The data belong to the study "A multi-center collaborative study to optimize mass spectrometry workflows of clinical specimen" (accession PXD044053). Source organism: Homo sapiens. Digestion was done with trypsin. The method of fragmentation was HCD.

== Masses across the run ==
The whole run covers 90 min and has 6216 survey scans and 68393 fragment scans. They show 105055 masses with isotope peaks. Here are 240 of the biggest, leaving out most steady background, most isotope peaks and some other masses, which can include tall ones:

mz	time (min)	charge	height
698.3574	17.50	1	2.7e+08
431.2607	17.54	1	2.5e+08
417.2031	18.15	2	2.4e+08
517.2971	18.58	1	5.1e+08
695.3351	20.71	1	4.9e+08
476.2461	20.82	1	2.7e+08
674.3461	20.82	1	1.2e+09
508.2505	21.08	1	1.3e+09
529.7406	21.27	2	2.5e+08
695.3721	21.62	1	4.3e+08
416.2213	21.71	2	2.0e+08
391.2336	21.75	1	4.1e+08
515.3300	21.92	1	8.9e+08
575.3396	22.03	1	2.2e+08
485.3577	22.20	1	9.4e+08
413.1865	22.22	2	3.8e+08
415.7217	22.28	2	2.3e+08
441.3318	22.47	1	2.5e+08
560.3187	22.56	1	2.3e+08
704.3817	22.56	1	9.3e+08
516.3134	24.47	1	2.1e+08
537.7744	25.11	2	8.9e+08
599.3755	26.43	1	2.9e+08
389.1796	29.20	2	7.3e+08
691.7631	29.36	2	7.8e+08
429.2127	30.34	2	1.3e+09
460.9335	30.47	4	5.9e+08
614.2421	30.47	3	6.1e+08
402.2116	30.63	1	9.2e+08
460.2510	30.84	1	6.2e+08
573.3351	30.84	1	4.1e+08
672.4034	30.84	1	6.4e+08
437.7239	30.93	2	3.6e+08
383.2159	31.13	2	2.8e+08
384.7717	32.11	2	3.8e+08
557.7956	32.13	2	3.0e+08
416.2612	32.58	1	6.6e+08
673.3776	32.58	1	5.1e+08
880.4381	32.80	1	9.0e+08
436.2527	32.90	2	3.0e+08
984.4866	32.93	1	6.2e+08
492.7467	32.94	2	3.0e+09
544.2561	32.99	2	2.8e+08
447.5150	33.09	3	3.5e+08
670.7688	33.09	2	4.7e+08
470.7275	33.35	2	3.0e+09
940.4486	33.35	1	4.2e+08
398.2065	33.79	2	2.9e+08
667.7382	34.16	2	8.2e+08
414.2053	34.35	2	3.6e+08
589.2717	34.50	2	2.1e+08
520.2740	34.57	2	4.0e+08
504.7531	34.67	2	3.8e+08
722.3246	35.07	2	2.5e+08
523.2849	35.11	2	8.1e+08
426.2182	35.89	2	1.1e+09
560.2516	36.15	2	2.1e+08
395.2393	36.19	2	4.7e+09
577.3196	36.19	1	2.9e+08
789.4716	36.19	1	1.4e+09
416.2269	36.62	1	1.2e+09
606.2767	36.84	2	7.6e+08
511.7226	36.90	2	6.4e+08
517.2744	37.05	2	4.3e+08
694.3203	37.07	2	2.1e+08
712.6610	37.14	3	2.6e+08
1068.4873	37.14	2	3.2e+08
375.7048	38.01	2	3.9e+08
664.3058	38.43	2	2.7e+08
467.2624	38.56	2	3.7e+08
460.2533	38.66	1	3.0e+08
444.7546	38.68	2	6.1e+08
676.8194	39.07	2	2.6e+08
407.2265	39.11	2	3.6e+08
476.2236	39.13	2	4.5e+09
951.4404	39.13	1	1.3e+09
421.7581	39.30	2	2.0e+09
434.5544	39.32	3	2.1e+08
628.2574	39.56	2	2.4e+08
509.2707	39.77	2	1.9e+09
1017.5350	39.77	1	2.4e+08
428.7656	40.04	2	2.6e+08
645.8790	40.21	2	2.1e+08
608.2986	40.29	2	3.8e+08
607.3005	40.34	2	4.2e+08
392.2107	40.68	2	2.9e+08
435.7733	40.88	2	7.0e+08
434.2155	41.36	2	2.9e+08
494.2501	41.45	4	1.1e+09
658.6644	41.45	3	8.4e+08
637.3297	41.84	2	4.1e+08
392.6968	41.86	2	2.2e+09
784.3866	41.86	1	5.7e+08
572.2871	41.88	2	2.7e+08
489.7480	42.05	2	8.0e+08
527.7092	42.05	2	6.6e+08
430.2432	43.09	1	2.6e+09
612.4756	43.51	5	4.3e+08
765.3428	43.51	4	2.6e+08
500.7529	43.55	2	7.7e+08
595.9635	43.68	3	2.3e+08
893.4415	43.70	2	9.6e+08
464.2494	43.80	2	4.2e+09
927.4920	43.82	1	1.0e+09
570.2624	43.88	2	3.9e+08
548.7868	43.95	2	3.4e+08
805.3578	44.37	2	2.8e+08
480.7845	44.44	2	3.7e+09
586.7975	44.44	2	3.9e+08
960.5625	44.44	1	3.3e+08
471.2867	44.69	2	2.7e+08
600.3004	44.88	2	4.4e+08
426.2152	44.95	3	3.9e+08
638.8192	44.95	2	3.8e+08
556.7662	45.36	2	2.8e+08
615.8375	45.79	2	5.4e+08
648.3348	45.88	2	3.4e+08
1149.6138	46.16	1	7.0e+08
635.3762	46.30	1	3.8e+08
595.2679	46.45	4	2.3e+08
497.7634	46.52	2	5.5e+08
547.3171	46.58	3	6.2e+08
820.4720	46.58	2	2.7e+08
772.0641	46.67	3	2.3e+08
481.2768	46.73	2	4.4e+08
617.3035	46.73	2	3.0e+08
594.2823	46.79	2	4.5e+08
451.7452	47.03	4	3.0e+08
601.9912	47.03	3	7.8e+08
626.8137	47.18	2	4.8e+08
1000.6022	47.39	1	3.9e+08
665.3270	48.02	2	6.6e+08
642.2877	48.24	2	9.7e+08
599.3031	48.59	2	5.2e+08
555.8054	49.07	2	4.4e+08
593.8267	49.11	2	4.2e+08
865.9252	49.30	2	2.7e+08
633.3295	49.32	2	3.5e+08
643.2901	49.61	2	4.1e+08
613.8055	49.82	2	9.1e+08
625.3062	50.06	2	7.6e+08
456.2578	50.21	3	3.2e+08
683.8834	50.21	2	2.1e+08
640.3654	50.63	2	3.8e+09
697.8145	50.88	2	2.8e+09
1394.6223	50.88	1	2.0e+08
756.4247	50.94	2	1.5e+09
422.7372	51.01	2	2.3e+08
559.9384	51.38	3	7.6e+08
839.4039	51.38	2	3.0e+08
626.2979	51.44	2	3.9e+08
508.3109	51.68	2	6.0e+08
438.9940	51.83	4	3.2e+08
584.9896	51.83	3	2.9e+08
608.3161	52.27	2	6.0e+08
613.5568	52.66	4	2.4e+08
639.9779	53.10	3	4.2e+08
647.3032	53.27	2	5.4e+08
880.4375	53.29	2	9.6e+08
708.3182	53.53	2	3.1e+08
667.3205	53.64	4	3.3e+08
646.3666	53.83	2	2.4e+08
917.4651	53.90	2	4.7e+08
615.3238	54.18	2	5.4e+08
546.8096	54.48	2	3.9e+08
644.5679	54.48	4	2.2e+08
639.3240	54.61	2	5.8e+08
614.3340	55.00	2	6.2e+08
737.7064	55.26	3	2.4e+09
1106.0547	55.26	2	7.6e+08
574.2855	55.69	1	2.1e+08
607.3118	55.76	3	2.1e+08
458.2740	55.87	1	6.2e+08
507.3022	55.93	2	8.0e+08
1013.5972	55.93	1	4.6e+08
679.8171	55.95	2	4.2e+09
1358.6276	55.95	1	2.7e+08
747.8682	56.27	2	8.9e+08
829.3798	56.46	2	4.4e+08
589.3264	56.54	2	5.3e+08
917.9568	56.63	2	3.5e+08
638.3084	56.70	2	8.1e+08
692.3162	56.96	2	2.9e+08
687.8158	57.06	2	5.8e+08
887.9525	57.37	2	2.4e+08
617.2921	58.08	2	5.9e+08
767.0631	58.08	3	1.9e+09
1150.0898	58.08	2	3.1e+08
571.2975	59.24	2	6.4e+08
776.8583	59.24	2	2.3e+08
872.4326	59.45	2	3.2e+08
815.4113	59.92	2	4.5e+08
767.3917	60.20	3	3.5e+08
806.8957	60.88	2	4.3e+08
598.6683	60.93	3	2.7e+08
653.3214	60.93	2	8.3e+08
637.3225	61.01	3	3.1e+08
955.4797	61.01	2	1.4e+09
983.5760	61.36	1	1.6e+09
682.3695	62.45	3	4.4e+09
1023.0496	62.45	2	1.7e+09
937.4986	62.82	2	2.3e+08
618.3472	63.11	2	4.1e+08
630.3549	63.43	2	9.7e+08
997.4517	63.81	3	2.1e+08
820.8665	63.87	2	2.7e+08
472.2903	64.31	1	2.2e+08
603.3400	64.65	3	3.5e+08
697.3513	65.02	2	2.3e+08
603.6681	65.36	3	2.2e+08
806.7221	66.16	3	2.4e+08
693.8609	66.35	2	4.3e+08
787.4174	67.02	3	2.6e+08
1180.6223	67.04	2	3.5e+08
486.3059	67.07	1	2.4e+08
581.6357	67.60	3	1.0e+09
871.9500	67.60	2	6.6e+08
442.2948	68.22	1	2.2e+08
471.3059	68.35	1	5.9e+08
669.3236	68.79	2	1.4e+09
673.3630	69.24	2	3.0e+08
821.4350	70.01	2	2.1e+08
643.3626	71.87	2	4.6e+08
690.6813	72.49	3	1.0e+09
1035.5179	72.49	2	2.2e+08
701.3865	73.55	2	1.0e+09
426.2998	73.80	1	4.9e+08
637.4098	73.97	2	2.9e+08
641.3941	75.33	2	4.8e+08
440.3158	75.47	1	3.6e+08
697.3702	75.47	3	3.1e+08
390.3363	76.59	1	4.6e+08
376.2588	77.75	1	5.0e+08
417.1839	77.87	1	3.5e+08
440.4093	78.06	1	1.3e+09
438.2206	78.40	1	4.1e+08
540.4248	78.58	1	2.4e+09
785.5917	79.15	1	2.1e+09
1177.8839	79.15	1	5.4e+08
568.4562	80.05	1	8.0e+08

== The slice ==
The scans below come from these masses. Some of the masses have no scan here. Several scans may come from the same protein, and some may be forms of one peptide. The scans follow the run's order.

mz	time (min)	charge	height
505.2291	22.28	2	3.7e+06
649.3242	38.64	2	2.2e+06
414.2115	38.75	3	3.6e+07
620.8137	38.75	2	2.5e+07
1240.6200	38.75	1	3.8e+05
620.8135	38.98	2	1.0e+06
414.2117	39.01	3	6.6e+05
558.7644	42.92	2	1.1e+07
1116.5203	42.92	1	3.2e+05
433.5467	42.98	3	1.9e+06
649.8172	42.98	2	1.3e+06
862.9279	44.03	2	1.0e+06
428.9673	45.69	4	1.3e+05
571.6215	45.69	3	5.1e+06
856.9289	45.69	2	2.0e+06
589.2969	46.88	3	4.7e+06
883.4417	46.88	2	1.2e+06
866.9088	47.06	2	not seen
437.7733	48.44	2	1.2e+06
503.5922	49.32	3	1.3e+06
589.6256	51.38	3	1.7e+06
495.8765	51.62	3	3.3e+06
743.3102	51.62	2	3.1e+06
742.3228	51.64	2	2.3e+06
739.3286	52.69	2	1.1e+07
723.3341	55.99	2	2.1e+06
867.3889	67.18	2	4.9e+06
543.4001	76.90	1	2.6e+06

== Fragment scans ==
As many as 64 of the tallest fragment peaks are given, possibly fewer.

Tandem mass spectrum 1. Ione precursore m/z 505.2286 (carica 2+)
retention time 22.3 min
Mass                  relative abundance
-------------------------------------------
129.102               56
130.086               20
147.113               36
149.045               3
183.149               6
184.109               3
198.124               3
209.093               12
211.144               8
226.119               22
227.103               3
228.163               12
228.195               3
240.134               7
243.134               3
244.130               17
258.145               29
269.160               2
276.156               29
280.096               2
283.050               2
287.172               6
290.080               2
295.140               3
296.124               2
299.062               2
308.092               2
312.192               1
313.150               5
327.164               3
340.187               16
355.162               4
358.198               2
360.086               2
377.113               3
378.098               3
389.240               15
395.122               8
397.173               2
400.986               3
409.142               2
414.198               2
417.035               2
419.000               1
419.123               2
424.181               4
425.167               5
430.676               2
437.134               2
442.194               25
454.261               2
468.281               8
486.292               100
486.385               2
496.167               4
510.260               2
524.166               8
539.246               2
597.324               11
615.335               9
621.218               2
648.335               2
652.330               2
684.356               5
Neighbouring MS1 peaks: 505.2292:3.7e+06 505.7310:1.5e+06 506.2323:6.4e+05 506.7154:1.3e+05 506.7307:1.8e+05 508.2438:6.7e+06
Putative peptide: DKC(+47.98)EPLEK 90%
Source protein: Alpha-1-acid glycoprotein 1 (ORM1, P02763) (or a close relative)
Peak identities: 147.113 -> y1 | 276.156 -> y2 | 389.240 -> y3 | 486.292 -> y4 | 615.335 -> y5 | 244.130 -> b2 | 395.122 -> b3 | 524.166 -> b4 | 621.218 -> b5 | 129.102 -> y1-H2O | 130.086 -> y1-NH3 | 258.145 -> y2-H2O | 468.281 -> y4-H2O | 597.324 -> y5-H2O | 226.119 -> b2-H2O | 227.103 -> b2-NH3 | 377.113 -> b3-H2O | 378.098 -> b3-NH3 | 183.149 -> int(PL-CO) | 211.144 -> int(PL) | 243.134 -> int(LE) | 280.096 -> int(KC(+47.98)) | 340.187 -> int(EPL) | 409.142 -> int(KC(+47.98)E)

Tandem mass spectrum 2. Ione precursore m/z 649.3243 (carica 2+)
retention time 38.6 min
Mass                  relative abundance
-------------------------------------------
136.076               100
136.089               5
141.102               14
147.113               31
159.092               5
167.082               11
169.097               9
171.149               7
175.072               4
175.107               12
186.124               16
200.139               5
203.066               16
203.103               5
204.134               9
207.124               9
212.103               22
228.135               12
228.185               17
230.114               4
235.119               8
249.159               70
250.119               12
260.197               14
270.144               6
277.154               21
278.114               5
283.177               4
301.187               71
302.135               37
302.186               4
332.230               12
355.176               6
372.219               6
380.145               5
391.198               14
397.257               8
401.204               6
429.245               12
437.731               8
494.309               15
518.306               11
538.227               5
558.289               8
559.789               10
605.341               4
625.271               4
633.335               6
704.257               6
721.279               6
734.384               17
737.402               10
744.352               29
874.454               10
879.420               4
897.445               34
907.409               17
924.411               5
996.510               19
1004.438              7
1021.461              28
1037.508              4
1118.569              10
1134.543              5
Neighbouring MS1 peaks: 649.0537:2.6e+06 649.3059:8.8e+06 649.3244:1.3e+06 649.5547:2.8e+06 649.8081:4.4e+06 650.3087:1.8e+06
Putative peptide: SDVVYTDWK(+57.02)K 40%; else SDVVYTDWKK(+57.02) 35%
Too few site-determining ions to place the modification firmly.
Source protein: Alpha-1-acid glycoprotein 1 (ORM1, P02763), if the peptide is right
Peak identities (best match): 147.113 -> y1 | 332.230 -> y2 | 518.306 -> y3 | 633.335 -> y4 | 734.384 -> y5 | 897.445 -> y6 | 996.510 -> y7 | 203.066 -> b2 | 302.135 -> b3 | 401.204 -> b4 | 175.072 -> a2 | 380.145 -> int(YTD) | 136.076 -> immonium Y | 159.092 -> immonium W

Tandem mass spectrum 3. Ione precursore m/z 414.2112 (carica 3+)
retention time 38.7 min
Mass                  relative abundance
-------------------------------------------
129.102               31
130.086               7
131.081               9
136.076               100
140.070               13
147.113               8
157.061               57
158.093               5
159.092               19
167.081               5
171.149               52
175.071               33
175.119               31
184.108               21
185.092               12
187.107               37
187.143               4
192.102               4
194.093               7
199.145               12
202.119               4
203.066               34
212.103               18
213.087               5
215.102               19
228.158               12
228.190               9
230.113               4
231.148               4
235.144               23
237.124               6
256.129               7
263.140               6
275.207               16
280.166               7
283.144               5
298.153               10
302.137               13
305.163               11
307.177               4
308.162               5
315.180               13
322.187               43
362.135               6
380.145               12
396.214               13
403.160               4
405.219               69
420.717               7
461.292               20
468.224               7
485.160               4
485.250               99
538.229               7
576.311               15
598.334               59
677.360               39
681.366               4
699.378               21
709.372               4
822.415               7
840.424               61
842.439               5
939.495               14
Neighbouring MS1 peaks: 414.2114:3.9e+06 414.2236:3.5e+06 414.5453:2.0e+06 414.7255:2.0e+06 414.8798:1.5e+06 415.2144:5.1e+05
Putative peptide: SDVVYTDWKK 99%
Source protein: Alpha-1-acid glycoprotein 1 (ORM1, P02763)
Peak identities: 147.113 -> y1 | 275.207 -> y2 | 461.292 -> y3 | 231.148 -> y3²⁺ | 576.311 -> y4 | 677.360 -> y5 | 840.424 -> y6 | 420.717 -> y6²⁺ | 939.495 -> y7 | 203.066 -> b2 | 302.137 -> b3 | 129.102 -> y1-H2O | 130.086 -> y1-NH3 | 822.415 -> y6-H2O | 175.071 -> a2 | 362.135 -> int(YTD-H2O) | 380.145 -> int(YTD) | 403.160 -> int(TDW) | 136.076 -> immonium Y | 159.092 -> immonium W

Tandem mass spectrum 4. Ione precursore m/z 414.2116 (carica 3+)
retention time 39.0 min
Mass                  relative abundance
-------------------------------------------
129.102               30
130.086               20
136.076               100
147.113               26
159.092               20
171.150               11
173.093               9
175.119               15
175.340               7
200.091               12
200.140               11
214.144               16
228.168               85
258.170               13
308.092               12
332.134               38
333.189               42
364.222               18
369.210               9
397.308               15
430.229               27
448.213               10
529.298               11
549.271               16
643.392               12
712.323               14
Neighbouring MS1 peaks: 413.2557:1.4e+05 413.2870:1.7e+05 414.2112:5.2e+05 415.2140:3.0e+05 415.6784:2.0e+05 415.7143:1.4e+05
Putative peptide: KSDVVYTDWK 99%
Source protein: Alpha-1-acid glycoprotein 1 (ORM1, P02763)
Peak identities: 147.113 -> y1 | 333.189 -> y2 | 448.213 -> y3 | 549.271 -> y4 | 712.323 -> y5 | 430.229 -> b4 | 529.298 -> b5 | 129.102 -> y1-H2O | 130.086 -> y1-NH3 | 136.076 -> immonium Y | 159.092 -> immonium W

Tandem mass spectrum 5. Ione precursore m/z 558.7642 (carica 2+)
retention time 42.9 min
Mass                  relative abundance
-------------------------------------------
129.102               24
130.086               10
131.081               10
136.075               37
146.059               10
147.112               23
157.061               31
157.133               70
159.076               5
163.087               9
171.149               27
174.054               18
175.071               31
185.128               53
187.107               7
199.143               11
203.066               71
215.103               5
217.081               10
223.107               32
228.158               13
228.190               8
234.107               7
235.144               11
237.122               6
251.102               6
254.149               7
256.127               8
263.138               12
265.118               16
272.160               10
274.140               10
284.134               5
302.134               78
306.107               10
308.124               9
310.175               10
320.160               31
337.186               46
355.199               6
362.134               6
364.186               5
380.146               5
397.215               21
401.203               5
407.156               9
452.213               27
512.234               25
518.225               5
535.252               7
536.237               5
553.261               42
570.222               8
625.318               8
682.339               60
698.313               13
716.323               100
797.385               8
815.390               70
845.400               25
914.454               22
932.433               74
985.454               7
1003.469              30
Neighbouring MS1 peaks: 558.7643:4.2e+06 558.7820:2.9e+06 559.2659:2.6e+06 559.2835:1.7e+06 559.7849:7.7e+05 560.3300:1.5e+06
Compared with scan 3, the neutral mass is about 124.10 Da lighter. The peaks in common include scan 3's b2, b3 and y1. Moved by the same mass: that scan's y3 to 337.186 (y2 here), y4 to 452.213 (y3 here), y5 to 553.261 (y4 here), y6 to 716.323 (y5 here), y7 to 815.390 (y6 here).
Putative peptide: SDVVYTDW(+3.99)K 90%
Source protein: Alpha-1-acid glycoprotein 1 (ORM1, P02763)
Peak identities: 147.112 -> y1 | 337.186 -> y2 | 452.213 -> y3 | 553.261 -> y4 | 716.323 -> y5 | 815.390 -> y6 | 914.454 -> y7 | 203.066 -> b2 | 302.134 -> b3 | 401.203 -> b4 | 129.102 -> y1-H2O | 130.086 -> y1-NH3 | 320.160 -> y2-NH3 | 535.252 -> y4-H2O | 536.237 -> y4-NH3 | 698.313 -> y5-H2O | 797.385 -> y6-H2O | 175.071 -> a2 | 274.140 -> a3 | 171.149 -> int(VV-CO) | 187.107 -> int(DV-CO) | 199.143 -> int(VV) | 215.103 -> int(DV) | 217.081 -> int(TD) | 235.144 -> int(VY-CO) | 237.122 -> int(YT-CO) | 263.138 -> int(VY) | 265.118 -> int(YT) | 306.107 -> int(DW(+3.99)) | 362.134 -> int(YTD-H2O) | 364.186 -> int(VYT) | 380.146 -> int(YTD) | 407.156 -> int(TDW(+3.99)) | 570.222 -> int(YTDW(+3.99)) | 136.075 -> immonium Y

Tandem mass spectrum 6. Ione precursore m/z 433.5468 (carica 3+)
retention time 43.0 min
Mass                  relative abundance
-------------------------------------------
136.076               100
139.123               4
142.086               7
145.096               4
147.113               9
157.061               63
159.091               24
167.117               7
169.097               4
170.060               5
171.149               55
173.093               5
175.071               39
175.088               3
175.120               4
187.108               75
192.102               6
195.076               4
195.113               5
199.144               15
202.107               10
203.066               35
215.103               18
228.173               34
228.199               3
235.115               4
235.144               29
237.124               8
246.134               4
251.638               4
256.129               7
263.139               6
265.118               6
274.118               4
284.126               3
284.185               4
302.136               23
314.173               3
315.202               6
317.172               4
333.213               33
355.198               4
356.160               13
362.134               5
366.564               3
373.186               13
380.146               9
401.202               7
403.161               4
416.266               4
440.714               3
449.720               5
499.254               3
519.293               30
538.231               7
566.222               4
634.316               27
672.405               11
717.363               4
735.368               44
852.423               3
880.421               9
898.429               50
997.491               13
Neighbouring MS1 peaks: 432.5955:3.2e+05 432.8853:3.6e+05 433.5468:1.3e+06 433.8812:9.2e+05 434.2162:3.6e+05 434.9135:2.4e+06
Compared with scan 3, the neutral mass is about 58.01 Da heavier. The peaks in common include scan 3's b2, b3 and y1. Shifted by that mass: that scan's y2 to 333.213, y3 to 519.293, y4 to 634.316, y5 to 735.368, y6 to 898.429.
Putative peptide: SDVVYTDWK(+58.01)K 70%
Source protein: Alpha-1-acid glycoprotein 1 (ORM1, P02763), if the peptide is right
Peak identities: 147.113 -> y1 | 333.213 -> y2 | 519.293 -> y3 | 634.316 -> y4 | 735.368 -> y5 | 898.429 -> y6 | 449.720 -> y6²⁺ | 997.491 -> y7 | 499.254 -> y7²⁺ | 203.066 -> b2 | 302.136 -> b3 | 401.202 -> b4 | 315.202 -> y2-H2O | 251.638 -> y3-NH3²⁺ | 717.363 -> y5-H2O | 880.421 -> y6-H2O | 440.714 -> y6-H2O²⁺ | 284.126 -> b3-H2O | 175.071 -> a2 | 171.149 -> int(VV-CO) | 187.108 -> int(DV-CO) | 199.144 -> int(VV) | 215.103 -> int(DV) | 235.144 -> int(VY-CO) | 237.124 -> int(YT-CO) | 263.139 -> int(VY) | 265.118 -> int(YT) | 314.173 -> int(DVV) | 362.134 -> int(YTD-H2O) | 373.186 -> int(WK(+58.01)) | 380.146 -> int(YTD) | 403.161 -> int(TDW) | 566.222 -> int(YTDW) | 136.076 -> immonium Y | 159.091 -> immonium W

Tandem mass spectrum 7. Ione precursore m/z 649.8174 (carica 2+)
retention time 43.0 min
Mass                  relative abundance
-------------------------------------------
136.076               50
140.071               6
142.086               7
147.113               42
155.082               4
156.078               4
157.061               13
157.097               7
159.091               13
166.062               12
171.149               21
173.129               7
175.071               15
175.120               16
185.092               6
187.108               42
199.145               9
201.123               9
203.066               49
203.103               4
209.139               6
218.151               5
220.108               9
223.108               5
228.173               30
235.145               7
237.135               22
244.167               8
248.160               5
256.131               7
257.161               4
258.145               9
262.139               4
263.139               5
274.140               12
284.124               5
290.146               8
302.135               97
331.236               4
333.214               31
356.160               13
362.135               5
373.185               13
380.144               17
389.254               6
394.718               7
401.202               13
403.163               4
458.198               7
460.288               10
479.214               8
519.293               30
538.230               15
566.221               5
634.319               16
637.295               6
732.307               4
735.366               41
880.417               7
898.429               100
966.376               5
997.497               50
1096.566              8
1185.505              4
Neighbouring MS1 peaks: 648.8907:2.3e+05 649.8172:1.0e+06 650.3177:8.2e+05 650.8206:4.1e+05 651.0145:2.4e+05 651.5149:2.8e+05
Relative to scan 3, the neutral mass is about 58.01 Da heavier. Recurring here: that scan's b2, b3 and y1. Moved by the same mass: scan 3's y2 to 333.214, y3 to 519.293, y4 to 634.319, y5 to 735.366, y6 to 898.429.
Putative peptide: SDVVYTDWK(+58.01)K 70%
Source protein: Alpha-1-acid glycoprotein 1 (ORM1, P02763), if the peptide is right
Peak identities: 147.113 -> y1 | 333.214 -> y2 | 519.293 -> y3 | 634.319 -> y4 | 735.366 -> y5 | 898.429 -> y6 | 997.497 -> y7 | 1096.566 -> y8 | 203.066 -> b2 | 302.135 -> b3 | 401.202 -> b4 | 880.417 -> y6-H2O | 284.124 -> b3-H2O | 175.071 -> a2 | 274.140 -> a3 | 171.149 -> int(VV-CO) | 199.145 -> int(VV) | 235.145 -> int(VY-CO) | 263.139 -> int(VY) | 362.135 -> int(YTD-H2O) | 373.185 -> int(WK(+58.01)) | 380.144 -> int(YTD) | 403.163 -> int(TDW) | 479.214 -> int(VYTD) | 566.221 -> int(YTDW) | 136.076 -> immonium Y | 159.091 -> immonium W

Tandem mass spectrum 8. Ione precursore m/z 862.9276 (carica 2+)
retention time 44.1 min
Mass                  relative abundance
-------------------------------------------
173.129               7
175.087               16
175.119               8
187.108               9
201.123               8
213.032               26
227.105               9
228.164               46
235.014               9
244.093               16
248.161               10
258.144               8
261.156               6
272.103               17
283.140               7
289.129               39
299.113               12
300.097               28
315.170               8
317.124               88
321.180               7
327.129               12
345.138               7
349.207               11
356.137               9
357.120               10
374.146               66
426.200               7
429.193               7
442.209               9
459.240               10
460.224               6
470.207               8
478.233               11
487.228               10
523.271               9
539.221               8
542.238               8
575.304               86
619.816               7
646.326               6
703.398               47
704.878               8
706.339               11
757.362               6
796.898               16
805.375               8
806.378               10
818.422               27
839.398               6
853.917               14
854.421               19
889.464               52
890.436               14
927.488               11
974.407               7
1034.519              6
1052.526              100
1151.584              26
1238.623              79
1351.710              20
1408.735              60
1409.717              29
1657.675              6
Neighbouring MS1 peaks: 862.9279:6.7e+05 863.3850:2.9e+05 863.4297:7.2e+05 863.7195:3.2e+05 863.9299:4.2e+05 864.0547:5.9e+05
Putative peptide: NW(+15.99)GLSVYADKPETTK 75%
Source protein: Alpha-1-acid glycoprotein 1 (ORM1, P02763), if the peptide is right
Peak identities: 248.161 -> y2 | 349.207 -> y3 | 575.304 -> y5 | 703.398 -> y6 | 818.422 -> y7 | 889.464 -> y8 | 1052.526 -> y9 | 1151.584 -> y10 | 1238.623 -> y11 | 619.816 -> y11²⁺ | 1351.710 -> y12 | 1408.735 -> y13 | 704.878 -> y13²⁺ | 317.124 -> b2 | 374.146 -> b3 | 487.228 -> b4 | 1034.519 -> y9-H2O | 796.898 -> y14-H2O²⁺ | 299.113 -> b2-H2O | 300.097 -> b2-NH3 | 356.137 -> b3-H2O | 357.120 -> b3-NH3 | 470.207 -> b4-NH3 | 289.129 -> a2 | 853.917 -> p-H2O²⁺ | 854.421 -> p-NH3²⁺ | 173.129 -> int(LS-CO) | 187.108 -> int(SV) | 201.123 -> int(LS) | 258.144 -> int(GLS) | 478.233 -> int(YADK)

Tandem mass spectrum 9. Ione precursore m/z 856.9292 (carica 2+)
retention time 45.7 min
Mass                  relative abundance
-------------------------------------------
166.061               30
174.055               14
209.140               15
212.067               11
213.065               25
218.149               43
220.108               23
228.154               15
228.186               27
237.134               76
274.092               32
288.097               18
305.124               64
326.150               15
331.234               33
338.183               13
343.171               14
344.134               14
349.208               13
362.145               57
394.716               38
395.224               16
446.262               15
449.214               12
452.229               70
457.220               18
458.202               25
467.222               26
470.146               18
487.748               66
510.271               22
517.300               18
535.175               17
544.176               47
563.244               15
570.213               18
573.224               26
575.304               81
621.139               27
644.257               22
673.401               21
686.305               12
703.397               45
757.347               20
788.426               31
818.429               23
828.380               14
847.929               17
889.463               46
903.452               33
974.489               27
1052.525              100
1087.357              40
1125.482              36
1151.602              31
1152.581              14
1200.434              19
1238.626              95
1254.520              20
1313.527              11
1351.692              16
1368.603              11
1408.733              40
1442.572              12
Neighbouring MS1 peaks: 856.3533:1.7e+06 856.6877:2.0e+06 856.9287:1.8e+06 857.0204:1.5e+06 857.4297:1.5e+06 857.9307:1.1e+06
Putative peptide: NW(+3.99)GLSVYADKPETTK 90%
Source protein: Alpha-1-acid glycoprotein 1 (ORM1, P02763)
Peak identities: 349.208 -> y3 | 575.304 -> y5 | 703.397 -> y6 | 818.429 -> y7 | 889.463 -> y8 | 1052.525 -> y9 | 1151.602 -> y10 | 1238.626 -> y11 | 1408.733 -> y13 | 305.124 -> b2 | 362.145 -> b3 | 288.097 -> b2-NH3 | 344.134 -> b3-H2O | 457.220 -> b4-H2O | 458.202 -> b4-NH3 | 847.929 -> p-H2O²⁺

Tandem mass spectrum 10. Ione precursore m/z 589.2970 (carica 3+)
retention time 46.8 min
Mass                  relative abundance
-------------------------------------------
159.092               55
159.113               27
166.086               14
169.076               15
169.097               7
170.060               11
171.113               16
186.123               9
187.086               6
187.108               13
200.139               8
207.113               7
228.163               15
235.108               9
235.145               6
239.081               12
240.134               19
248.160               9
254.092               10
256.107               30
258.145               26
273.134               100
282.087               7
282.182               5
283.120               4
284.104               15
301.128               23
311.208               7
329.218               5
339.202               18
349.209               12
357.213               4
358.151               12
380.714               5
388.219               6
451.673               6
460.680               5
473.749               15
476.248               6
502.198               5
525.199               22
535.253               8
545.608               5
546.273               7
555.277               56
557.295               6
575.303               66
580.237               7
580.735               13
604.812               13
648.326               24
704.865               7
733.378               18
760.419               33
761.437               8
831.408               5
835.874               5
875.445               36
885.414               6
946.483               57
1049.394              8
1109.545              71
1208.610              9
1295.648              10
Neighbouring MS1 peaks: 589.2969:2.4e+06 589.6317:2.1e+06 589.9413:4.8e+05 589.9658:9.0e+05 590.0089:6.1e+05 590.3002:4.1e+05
Compared with scan 9, the neutral mass is about 53.03 Da heavier. Shared peaks include that scan's y3 and y5. Moved by the same mass: that scan's b2 to 358.151 (b3 here).
Putative peptide: NWGLSVYADK(+57.02)PETTK 90%
Source protein: Alpha-1-acid glycoprotein 1 (ORM1, P02763)
Peak identities: 248.160 -> y2 | 349.209 -> y3 | 575.303 -> y5 | 760.419 -> y6 | 380.714 -> y6²⁺ | 875.445 -> y7 | 946.483 -> y8 | 473.749 -> y8²⁺ | 1109.545 -> y9 | 555.277 -> y9²⁺ | 1208.610 -> y10 | 604.812 -> y10²⁺ | 1295.648 -> y11 | 648.326 -> y11²⁺ | 704.865 -> y12²⁺ | 733.378 -> y13²⁺ | 301.128 -> b2 | 358.151 -> b3 | 557.295 -> y5-H2O | 546.273 -> y9-H2O²⁺ | 283.120 -> b2-H2O | 284.104 -> b2-NH3 | 273.134 -> a2 | 159.113 -> int(SV-CO) | 169.097 -> int(SV-H2O) | 171.113 -> int(GL) | 187.108 -> int(SV) | 207.113 -> int(YA-CO) | 235.108 -> int(YA) | 240.134 -> int(GLS-H2O) | 258.145 -> int(GLS) | 357.213 -> int(GLSV) | 535.253 -> int(YADK(+57.02)) | 159.092 -> immonium W

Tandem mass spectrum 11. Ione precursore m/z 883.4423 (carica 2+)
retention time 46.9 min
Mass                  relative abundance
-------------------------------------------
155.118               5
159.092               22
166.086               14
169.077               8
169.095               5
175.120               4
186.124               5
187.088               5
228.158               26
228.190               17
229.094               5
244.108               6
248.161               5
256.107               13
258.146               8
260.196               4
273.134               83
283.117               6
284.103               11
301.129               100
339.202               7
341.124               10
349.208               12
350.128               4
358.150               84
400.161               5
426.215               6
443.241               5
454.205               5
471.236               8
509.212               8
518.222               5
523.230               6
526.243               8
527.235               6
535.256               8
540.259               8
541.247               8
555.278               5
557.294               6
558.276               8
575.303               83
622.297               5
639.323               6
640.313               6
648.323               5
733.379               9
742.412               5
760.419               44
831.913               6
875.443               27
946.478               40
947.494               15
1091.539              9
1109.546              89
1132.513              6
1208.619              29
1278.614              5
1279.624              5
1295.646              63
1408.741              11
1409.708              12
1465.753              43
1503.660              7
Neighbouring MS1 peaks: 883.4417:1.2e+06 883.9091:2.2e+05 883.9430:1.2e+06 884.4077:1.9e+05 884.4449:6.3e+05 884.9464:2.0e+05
The same neutral mass as scan 10, in a different charge state and at about the same time. Recurring here: scan 10's y7, y8, y9, y9²⁺, y10, y11, y11²⁺ and y13²⁺.
Putative peptide: NWGLSVYADK(+57.02)PETTK 90%
Source protein: Alpha-1-acid glycoprotein 1 (ORM1, P02763)
Peak identities: 248.161 -> y2 | 349.208 -> y3 | 575.303 -> y5 | 760.419 -> y6 | 875.443 -> y7 | 946.478 -> y8 | 1109.546 -> y9 | 555.278 -> y9²⁺ | 1208.619 -> y10 | 1295.646 -> y11 | 648.323 -> y11²⁺ | 1408.741 -> y12 | 1465.753 -> y13 | 733.379 -> y13²⁺ | 301.129 -> b2 | 358.150 -> b3 | 471.236 -> b4 | 557.294 -> y5-H2O | 742.412 -> y6-H2O | 1091.539 -> y9-H2O | 1278.614 -> y11-NH3 | 283.117 -> b2-H2O | 284.103 -> b2-NH3 | 341.124 -> b3-NH3 | 454.205 -> b4-NH3 | 540.259 -> b5-H2O | 541.247 -> b5-NH3 | 639.323 -> b6-H2O | 640.313 -> b6-NH3 | 273.134 -> a2 | 443.241 -> a4 | 244.108 -> int(WG) | 258.146 -> int(GLS) | 159.092 -> immonium W | 1279.624 -> y11-NH3+i

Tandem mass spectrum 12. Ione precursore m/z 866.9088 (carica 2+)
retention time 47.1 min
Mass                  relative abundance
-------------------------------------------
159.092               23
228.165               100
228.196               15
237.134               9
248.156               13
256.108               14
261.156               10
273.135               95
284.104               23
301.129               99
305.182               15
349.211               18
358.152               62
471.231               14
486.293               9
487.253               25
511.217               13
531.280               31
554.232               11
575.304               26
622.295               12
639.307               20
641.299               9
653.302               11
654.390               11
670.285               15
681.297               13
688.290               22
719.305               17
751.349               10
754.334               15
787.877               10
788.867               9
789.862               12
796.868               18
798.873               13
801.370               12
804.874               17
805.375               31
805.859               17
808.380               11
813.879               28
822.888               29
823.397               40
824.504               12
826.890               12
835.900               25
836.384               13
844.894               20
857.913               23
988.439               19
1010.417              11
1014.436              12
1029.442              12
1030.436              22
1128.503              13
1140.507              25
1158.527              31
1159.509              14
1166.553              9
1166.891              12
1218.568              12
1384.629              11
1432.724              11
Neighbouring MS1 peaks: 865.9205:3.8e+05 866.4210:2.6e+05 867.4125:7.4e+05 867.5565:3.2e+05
Relative to scan 10, the neutral mass is about 33.07 Da lighter. Shared peaks include that scan's b2, b3, y2, y3 and y5.
Putative peptide: NWGLSVYADKPETTK and an aluminium ion in place of three protons (+23.958 Da), position not fixed by the fragments 90%
Source protein: Alpha-1-acid glycoprotein 1 (ORM1, P02763)
Peak identities: 248.156 -> y2 | 349.211 -> y3 | 575.304 -> y5 | 301.129 -> b2 | 358.152 -> b3 | 471.231 -> b4 | 1030.436 -> b9 | 1158.527 -> b10 | 1384.629 -> b12 | 801.370 -> y14-NH3²⁺ | 284.104 -> b2-NH3 | 1140.507 -> b10-H2O | 273.135 -> a2 | 857.913 -> p-H2O²⁺ | 159.092 -> immonium W

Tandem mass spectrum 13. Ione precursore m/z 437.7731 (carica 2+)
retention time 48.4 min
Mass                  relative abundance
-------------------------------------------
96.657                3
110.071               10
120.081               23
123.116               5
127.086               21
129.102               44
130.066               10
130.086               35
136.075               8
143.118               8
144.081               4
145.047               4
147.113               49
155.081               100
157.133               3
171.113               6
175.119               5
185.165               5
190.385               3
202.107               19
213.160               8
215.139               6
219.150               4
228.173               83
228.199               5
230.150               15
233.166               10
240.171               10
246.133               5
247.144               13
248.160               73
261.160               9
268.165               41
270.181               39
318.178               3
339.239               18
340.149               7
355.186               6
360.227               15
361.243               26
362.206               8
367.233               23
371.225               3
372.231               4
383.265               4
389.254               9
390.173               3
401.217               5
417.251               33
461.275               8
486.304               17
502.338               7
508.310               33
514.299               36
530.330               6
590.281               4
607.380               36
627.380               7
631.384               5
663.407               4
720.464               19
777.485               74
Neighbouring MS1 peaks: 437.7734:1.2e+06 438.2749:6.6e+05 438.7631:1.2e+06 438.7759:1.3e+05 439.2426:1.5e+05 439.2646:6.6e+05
Putative peptide: PGIVFITK 99%
Source protein: C-C motif chemokine 14 (CCL14, Q16627)
Peak identities: 147.113 -> y1 | 248.160 -> y2 | 361.243 -> y3 | 508.310 -> y4 | 607.380 -> y5 | 720.464 -> y6 | 777.485 -> y7 | 155.081 -> b2 | 268.165 -> b3 | 367.233 -> b4 | 514.299 -> b5 | 627.380 -> b6 | 129.102 -> y1-H2O | 130.086 -> y1-NH3 | 230.150 -> y2-H2O | 127.086 -> a2 | 240.171 -> a3 | 339.239 -> a4 | 486.304 -> a5 | 143.118 -> int(GI-CO) | 171.113 -> int(GI) | 185.165 -> int(IV-CO) | 213.160 -> int(IV) | 215.139 -> int(IT) | 219.150 -> int(VF-CO) | 233.166 -> int(FI-CO) | 247.144 -> int(VF) | 261.160 -> int(FI) | 270.181 -> int(GIV) | 360.227 -> int(IVF) | 362.206 -> int(FIT) | 417.251 -> int(GIVF) | 461.275 -> int(VFIT) | 120.081 -> immonium F

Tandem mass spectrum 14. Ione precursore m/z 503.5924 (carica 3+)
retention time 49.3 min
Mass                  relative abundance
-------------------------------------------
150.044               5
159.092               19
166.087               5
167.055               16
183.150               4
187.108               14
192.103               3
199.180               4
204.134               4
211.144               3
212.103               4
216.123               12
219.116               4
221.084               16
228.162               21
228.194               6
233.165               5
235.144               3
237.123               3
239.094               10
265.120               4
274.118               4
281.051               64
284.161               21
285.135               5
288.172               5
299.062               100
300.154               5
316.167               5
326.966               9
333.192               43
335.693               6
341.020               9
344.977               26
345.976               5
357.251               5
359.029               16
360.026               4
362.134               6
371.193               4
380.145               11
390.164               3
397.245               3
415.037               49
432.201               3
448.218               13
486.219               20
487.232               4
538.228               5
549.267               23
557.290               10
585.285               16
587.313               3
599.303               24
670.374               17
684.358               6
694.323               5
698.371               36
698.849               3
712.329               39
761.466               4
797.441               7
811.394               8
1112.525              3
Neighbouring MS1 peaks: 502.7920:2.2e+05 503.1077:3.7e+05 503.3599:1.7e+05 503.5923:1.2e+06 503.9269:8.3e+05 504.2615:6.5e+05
Compared with scan 4, this peptide measures about 268.14 Da heavier. The peaks in common include that scan's y2, y3, y4 and y5. Shifted by that mass: scan 4's b4 to 698.371 (b6 here), b5 to 797.441 (b7 here).
Putative peptide: IPK(+58.01)SDVVYTDWK 75%
Source protein: Alpha-1-acid glycoprotein 1 (ORM1, P02763), if the peptide is right
Peak identities: 333.192 -> y2 | 448.218 -> y3 | 549.267 -> y4 | 712.329 -> y5 | 811.394 -> y6 | 1112.525 -> y9 | 211.144 -> b2 | 397.245 -> b3 | 599.303 -> b5 | 300.154 -> b5²⁺ | 698.371 -> b6 | 797.441 -> b7 | 316.167 -> y2-NH3 | 694.323 -> y5-H2O | 183.150 -> a2 | 670.374 -> a6 | 362.134 -> int(YTD-H2O) | 371.193 -> int(PK(+58.01)S) | 380.145 -> int(YTD) | 486.219 -> int(PK(+58.01)SD) | 585.285 -> int(PK(+58.01)SDV) | 684.358 -> int(PK(+58.01)SDVV) | 159.092 -> immonium W

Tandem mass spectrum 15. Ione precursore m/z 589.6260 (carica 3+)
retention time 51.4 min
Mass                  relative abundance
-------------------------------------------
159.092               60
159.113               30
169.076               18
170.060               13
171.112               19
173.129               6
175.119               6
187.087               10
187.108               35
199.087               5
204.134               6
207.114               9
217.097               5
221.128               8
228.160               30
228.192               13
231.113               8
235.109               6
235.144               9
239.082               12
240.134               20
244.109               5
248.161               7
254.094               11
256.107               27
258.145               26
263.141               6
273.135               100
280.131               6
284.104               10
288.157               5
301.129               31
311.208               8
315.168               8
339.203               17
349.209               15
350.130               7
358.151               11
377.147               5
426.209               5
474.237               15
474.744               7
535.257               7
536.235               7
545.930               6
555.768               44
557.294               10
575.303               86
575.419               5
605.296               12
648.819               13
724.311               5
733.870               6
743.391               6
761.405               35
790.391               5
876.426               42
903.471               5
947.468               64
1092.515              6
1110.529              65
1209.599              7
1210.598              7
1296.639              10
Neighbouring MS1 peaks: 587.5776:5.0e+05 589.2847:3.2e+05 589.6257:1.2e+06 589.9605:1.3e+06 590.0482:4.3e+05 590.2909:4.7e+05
Against scan 11, this peptide measures about 0.99 Da heavier. Shared peaks include scan 11's b2, b3, y2, y3 and y5. Shifted by that mass, divided by the ion's charge: that scan's y6 to 761.405, y7 to 876.426, y8 to 947.468, y9 to 1110.529, y9²⁺ to 555.768.
Putative peptide: NWGLSVYADK(+58.01)PETTK 75%
Source protein: Alpha-1-acid glycoprotein 1 (ORM1, P02763), if the peptide is right
Peak identities: 248.161 -> y2 | 349.209 -> y3 | 575.303 -> y5 | 288.157 -> y5²⁺ | 761.405 -> y6 | 876.426 -> y7 | 947.468 -> y8 | 474.237 -> y8²⁺ | 1110.529 -> y9 | 555.768 -> y9²⁺ | 1209.599 -> y10 | 605.296 -> y10²⁺ | 1296.639 -> y11 | 648.819 -> y11²⁺ | 733.870 -> y13²⁺ | 301.129 -> b2 | 358.151 -> b3 | 231.113 -> y4-NH3²⁺ | 557.294 -> y5-H2O | 743.391 -> y6-H2O | 1092.515 -> y9-H2O | 284.104 -> b2-NH3 | 273.135 -> a2 | 159.113 -> int(SV-CO) | 171.112 -> int(GL) | 187.108 -> int(SV) | 207.114 -> int(YA-CO) | 235.109 -> int(YA) | 235.144 -> int(VY-CO) | 240.134 -> int(GLS-H2O) | 244.109 -> int(WG) | 258.145 -> int(GLS) | 263.141 -> int(VY) | 536.235 -> int(YADK(+58.01)) | 159.092 -> immonium W | 1210.598 -> y10+i

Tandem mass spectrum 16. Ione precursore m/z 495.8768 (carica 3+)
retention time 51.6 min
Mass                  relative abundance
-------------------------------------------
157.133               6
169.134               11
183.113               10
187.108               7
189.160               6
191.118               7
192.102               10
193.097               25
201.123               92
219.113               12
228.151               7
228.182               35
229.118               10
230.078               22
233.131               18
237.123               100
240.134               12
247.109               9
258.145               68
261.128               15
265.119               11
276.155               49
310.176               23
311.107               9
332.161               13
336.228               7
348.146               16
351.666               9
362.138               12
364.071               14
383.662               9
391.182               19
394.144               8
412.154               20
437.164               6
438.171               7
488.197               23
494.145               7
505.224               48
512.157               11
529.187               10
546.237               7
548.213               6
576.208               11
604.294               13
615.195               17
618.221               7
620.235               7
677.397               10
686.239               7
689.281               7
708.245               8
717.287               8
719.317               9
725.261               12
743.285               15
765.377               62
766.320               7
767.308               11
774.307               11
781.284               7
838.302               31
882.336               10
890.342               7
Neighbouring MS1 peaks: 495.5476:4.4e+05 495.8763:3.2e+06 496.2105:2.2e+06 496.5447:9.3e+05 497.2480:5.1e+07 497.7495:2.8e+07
Putative peptide: TYM(+15.99)LAFDVNDEK plus an aluminium ion in place of three protons (+23.958 Da), site not determined 90%
Source protein: Alpha-1-acid glycoprotein 1 (ORM1, P02763)
Peak identities: 276.155 -> y2 | 391.182 -> y3 | 505.224 -> y4 | 604.294 -> y5 | 743.285 -> y6 | 890.342 -> y7 | 265.119 -> b2 | 412.154 -> b3 | 882.336 -> b7 | 258.145 -> y2-H2O | 488.197 -> y4-NH3 | 725.261 -> y6-H2O | 437.164 -> y7-NH3²⁺ | 247.109 -> b2-H2O | 394.144 -> b3-H2O | 237.123 -> a2

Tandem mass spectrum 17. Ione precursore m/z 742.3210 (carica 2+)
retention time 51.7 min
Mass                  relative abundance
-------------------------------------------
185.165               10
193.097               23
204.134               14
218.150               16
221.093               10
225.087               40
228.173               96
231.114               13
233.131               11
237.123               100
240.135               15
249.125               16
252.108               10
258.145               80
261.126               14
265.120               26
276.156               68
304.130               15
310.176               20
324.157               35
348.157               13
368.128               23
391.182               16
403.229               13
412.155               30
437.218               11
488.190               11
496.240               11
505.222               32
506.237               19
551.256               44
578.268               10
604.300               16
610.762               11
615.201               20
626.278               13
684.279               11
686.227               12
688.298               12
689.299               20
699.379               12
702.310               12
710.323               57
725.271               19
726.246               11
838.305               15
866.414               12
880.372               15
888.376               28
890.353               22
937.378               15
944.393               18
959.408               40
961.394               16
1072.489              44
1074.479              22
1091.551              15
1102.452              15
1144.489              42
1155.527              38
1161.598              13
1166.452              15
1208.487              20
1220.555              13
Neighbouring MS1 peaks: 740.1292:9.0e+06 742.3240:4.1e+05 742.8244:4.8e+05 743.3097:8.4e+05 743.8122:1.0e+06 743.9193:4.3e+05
Relative to scan 16, the neutral mass is about 1.98 Da lighter. Shared peaks include that scan's b2, b3, y2, y3, y4 and y5. Shifted by that mass: scan 16's y7 to 888.376.
Putative peptide: TYM(+15.99)LAFDVNDEK, carrying a sodium ion in place of a proton (+21.982 Da) at an undetermined site 90%
Source protein: Alpha-1-acid glycoprotein 1 (ORM1, P02763)
Peak identities: 276.156 -> y2 | 391.182 -> y3 | 505.222 -> y4 | 604.300 -> y5 | 888.376 -> y7 | 959.408 -> y8 | 1072.489 -> y9 | 265.120 -> b2 | 412.155 -> b3 | 1208.487 -> b10 | 258.145 -> y2-H2O | 488.190 -> y4-NH3 | 1155.527 -> y10-CH4SO | 348.157 -> b3-CH4SO | 578.268 -> b5-H2O | 961.394 -> b8-H2O | 1144.489 -> b10-CH4SO | 237.123 -> a2 | 710.323 -> p-CH4SO²⁺

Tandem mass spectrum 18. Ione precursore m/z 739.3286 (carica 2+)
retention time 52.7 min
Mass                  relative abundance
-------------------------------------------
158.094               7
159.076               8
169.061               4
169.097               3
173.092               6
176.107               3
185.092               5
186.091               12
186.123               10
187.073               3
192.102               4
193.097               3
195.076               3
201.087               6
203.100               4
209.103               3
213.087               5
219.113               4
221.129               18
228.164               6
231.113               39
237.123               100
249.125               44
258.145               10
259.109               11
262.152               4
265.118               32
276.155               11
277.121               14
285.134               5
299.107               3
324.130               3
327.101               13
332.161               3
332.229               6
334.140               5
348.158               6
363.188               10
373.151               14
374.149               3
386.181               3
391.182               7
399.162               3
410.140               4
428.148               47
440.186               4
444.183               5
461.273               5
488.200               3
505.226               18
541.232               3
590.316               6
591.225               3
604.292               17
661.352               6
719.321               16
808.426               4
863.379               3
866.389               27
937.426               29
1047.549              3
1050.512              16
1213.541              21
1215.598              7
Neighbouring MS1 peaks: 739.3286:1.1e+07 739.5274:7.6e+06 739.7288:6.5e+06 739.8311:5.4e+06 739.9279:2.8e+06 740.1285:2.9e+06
Relative to scan 17, the neutral mass is about 5.98 Da lighter. Recurring here: scan 17's b2, y2, y3, y4 and y5.
Putative peptide: TYM(+31.99)LAFDVNDEK 90%
Source protein: Alpha-1-acid glycoprotein 1 (ORM1, P02763)
Peak identities: 276.155 -> y2 | 391.182 -> y3 | 505.226 -> y4 | 604.292 -> y5 | 719.321 -> y6 | 866.389 -> y7 | 937.426 -> y8 | 1050.512 -> y9 | 1213.541 -> y10 | 265.118 -> b2 | 428.148 -> b3 | 541.232 -> b4 | 258.145 -> y2-H2O | 488.200 -> y4-NH3 | 410.140 -> b3-H2O | 237.123 -> a2 | 219.113 -> int(AF) | 249.125 -> int(M(+31.99)L-CO) | 277.121 -> int(M(+31.99)L) | 299.107 -> int(YM(+31.99)-CO) | 327.101 -> int(YM(+31.99)) | 334.140 -> int(AFD) | 348.158 -> int(M(+31.99)LA) | 440.186 -> int(YM(+31.99)L)

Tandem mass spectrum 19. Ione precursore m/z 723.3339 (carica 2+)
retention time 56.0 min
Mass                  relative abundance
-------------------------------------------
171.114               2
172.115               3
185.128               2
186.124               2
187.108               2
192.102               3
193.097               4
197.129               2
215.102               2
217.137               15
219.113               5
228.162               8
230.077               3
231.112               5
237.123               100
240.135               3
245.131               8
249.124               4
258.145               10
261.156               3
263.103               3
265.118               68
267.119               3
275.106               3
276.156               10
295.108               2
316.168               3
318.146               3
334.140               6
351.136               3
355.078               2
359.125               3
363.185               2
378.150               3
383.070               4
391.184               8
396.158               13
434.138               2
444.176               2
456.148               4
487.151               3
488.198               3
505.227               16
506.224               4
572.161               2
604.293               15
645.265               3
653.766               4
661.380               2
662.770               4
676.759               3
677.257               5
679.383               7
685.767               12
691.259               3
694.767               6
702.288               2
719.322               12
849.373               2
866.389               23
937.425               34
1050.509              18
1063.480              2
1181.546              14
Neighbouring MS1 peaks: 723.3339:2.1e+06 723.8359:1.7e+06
Relative to scan 18, the neutral mass is about 31.99 Da lighter. Recurring here: that scan's y2, y3, y4, y5, y6, y7, y8 and y9. Shifted by that mass: scan 18's b3 to 396.158, y10 to 1181.546.
Putative peptide: TYMLAFDVNDEK 99%
Source protein: Alpha-1-acid glycoprotein 1 (ORM1, P02763)
Peak identities: 276.156 -> y2 | 391.184 -> y3 | 505.227 -> y4 | 604.293 -> y5 | 719.322 -> y6 | 866.389 -> y7 | 937.425 -> y8 | 1050.509 -> y9 | 1181.546 -> y10 | 265.118 -> b2 | 396.158 -> b3 | 258.145 -> y2-H2O | 488.198 -> y4-NH3 | 702.288 -> y6-NH3 | 849.373 -> y7-NH3 | 378.150 -> b3-H2O | 237.123 -> a2 | 185.128 -> int(LA) | 187.108 -> int(DV-CO) | 215.102 -> int(DV) | 217.137 -> int(ML-CO) | 219.113 -> int(AF) | 230.077 -> int(ND) | 245.131 -> int(ML) | 263.103 -> int(FD) | 267.119 -> int(YM-CO) | 295.108 -> int(YM) | 316.168 -> int(MLA) | 334.140 -> int(AFD)

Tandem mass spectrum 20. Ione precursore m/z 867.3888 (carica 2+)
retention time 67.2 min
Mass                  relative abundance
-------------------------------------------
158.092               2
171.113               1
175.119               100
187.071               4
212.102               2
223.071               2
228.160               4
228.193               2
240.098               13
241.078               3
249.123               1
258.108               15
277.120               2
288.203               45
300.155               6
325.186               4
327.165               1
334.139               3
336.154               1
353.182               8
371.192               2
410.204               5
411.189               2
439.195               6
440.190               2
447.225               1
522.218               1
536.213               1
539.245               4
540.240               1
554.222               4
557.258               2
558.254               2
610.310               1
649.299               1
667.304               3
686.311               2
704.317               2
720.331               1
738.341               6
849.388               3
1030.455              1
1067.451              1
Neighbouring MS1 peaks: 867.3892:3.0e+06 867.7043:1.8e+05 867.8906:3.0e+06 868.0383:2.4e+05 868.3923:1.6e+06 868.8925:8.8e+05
Putative peptide: EQLGEFYEALDC(+47.98)LR 90%
Source protein: Alpha-1-acid glycoprotein 1 (ORM1, P02763)
Peak identities: 175.119 -> y1 | 288.203 -> y2 | 439.195 -> y3 | 554.222 -> y4 | 667.304 -> y5 | 738.341 -> y6 | 1030.455 -> y8 | 258.108 -> b2 | 371.192 -> b3 | 557.258 -> b5 | 704.317 -> b6 | 1067.451 -> b9 | 158.092 -> y1-NH3 | 536.213 -> y4-H2O | 649.299 -> y5-H2O | 720.331 -> y6-H2O | 240.098 -> b2-H2O | 241.078 -> b2-NH3 | 353.182 -> b3-H2O | 410.204 -> b4-H2O | 411.189 -> b4-NH3 | 539.245 -> b5-H2O | 686.311 -> b6-H2O | 849.388 -> b7-H2O | 171.113 -> int(LG) | 187.071 -> int(GE) | 249.123 -> int(EF-CO) | 277.120 -> int(EF) | 300.155 -> int(LGE) | 334.139 -> int(GEF) | 447.225 -> int(LGEF)

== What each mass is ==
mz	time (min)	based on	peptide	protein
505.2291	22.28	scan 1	DKC(+47.98)EPLEK	ORM1 (or a close relative)
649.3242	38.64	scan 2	SDVVYTDWK(+57.02)K (only a guess)	ORM1, if the peptide is right
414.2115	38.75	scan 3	SDVVYTDWKK	ORM1
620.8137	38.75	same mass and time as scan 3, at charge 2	SDVVYTDWKK	ORM1
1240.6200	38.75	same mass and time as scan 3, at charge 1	SDVVYTDWKK	ORM1
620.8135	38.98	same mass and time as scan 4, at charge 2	KSDVVYTDWK	ORM1
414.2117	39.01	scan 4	KSDVVYTDWK	ORM1
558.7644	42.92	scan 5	SDVVYTDW(+3.99)K	ORM1
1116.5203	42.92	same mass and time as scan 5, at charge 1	SDVVYTDW(+3.99)K	ORM1
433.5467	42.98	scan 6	SDVVYTDWK(+58.01)K (uncertain)	ORM1, if the peptide is right
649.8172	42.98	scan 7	SDVVYTDWK(+58.01)K (uncertain)	ORM1, if the peptide is right
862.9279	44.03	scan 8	NW(+15.99)GLSVYADKPETTK (uncertain)	ORM1, if the peptide is right
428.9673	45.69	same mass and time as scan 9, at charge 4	NW(+3.99)GLSVYADKPETTK	ORM1
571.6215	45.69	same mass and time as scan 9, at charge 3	NW(+3.99)GLSVYADKPETTK	ORM1
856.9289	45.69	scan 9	NW(+3.99)GLSVYADKPETTK	ORM1
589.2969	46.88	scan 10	NWGLSVYADK(+57.02)PETTK	ORM1
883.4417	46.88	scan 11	NWGLSVYADK(+57.02)PETTK	ORM1
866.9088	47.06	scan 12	NWGLSVYADKPETTK + an aluminium ion in place of three protons (+23.958 Da) (site open)	ORM1
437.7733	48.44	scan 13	PGIVFITK	CCL14
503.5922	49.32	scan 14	IPK(+58.01)SDVVYTDWK (uncertain)	ORM1, if the peptide is right
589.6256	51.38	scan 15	NWGLSVYADK(+58.01)PETTK (uncertain)	ORM1, if the peptide is right
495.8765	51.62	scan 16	TYM(+15.99)LAFDVNDEK with an aluminium ion in place of three protons (+23.958 Da); the site is not settled	ORM1
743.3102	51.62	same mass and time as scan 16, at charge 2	TYM(+15.99)LAFDVNDEK and an aluminium ion in place of three protons (+23.958 Da), position not fixed by the fragments	ORM1
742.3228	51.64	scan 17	TYM(+15.99)LAFDVNDEK with a sodium ion in place of a proton (+21.982 Da); the site is not settled	ORM1
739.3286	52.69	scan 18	TYM(+31.99)LAFDVNDEK	ORM1
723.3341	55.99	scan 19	TYMLAFDVNDEK	ORM1
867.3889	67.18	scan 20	EQLGEFYEALDC(+47.98)LR	ORM1
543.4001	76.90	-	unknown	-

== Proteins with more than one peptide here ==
- Scans 1, 3, 4, 5, 9, 10, 11, 12, 16, 17, 18, 19 and 20: 7 peptides of Alpha-1-acid glycoprotein 1 (ORM1, P02763). These scans cover residues 127-167 and 170-188 of its 201 residues. 1 of the peptides could also come from a close relative. Scans 2, 6, 7, 8, 14 and 15 may belong here too.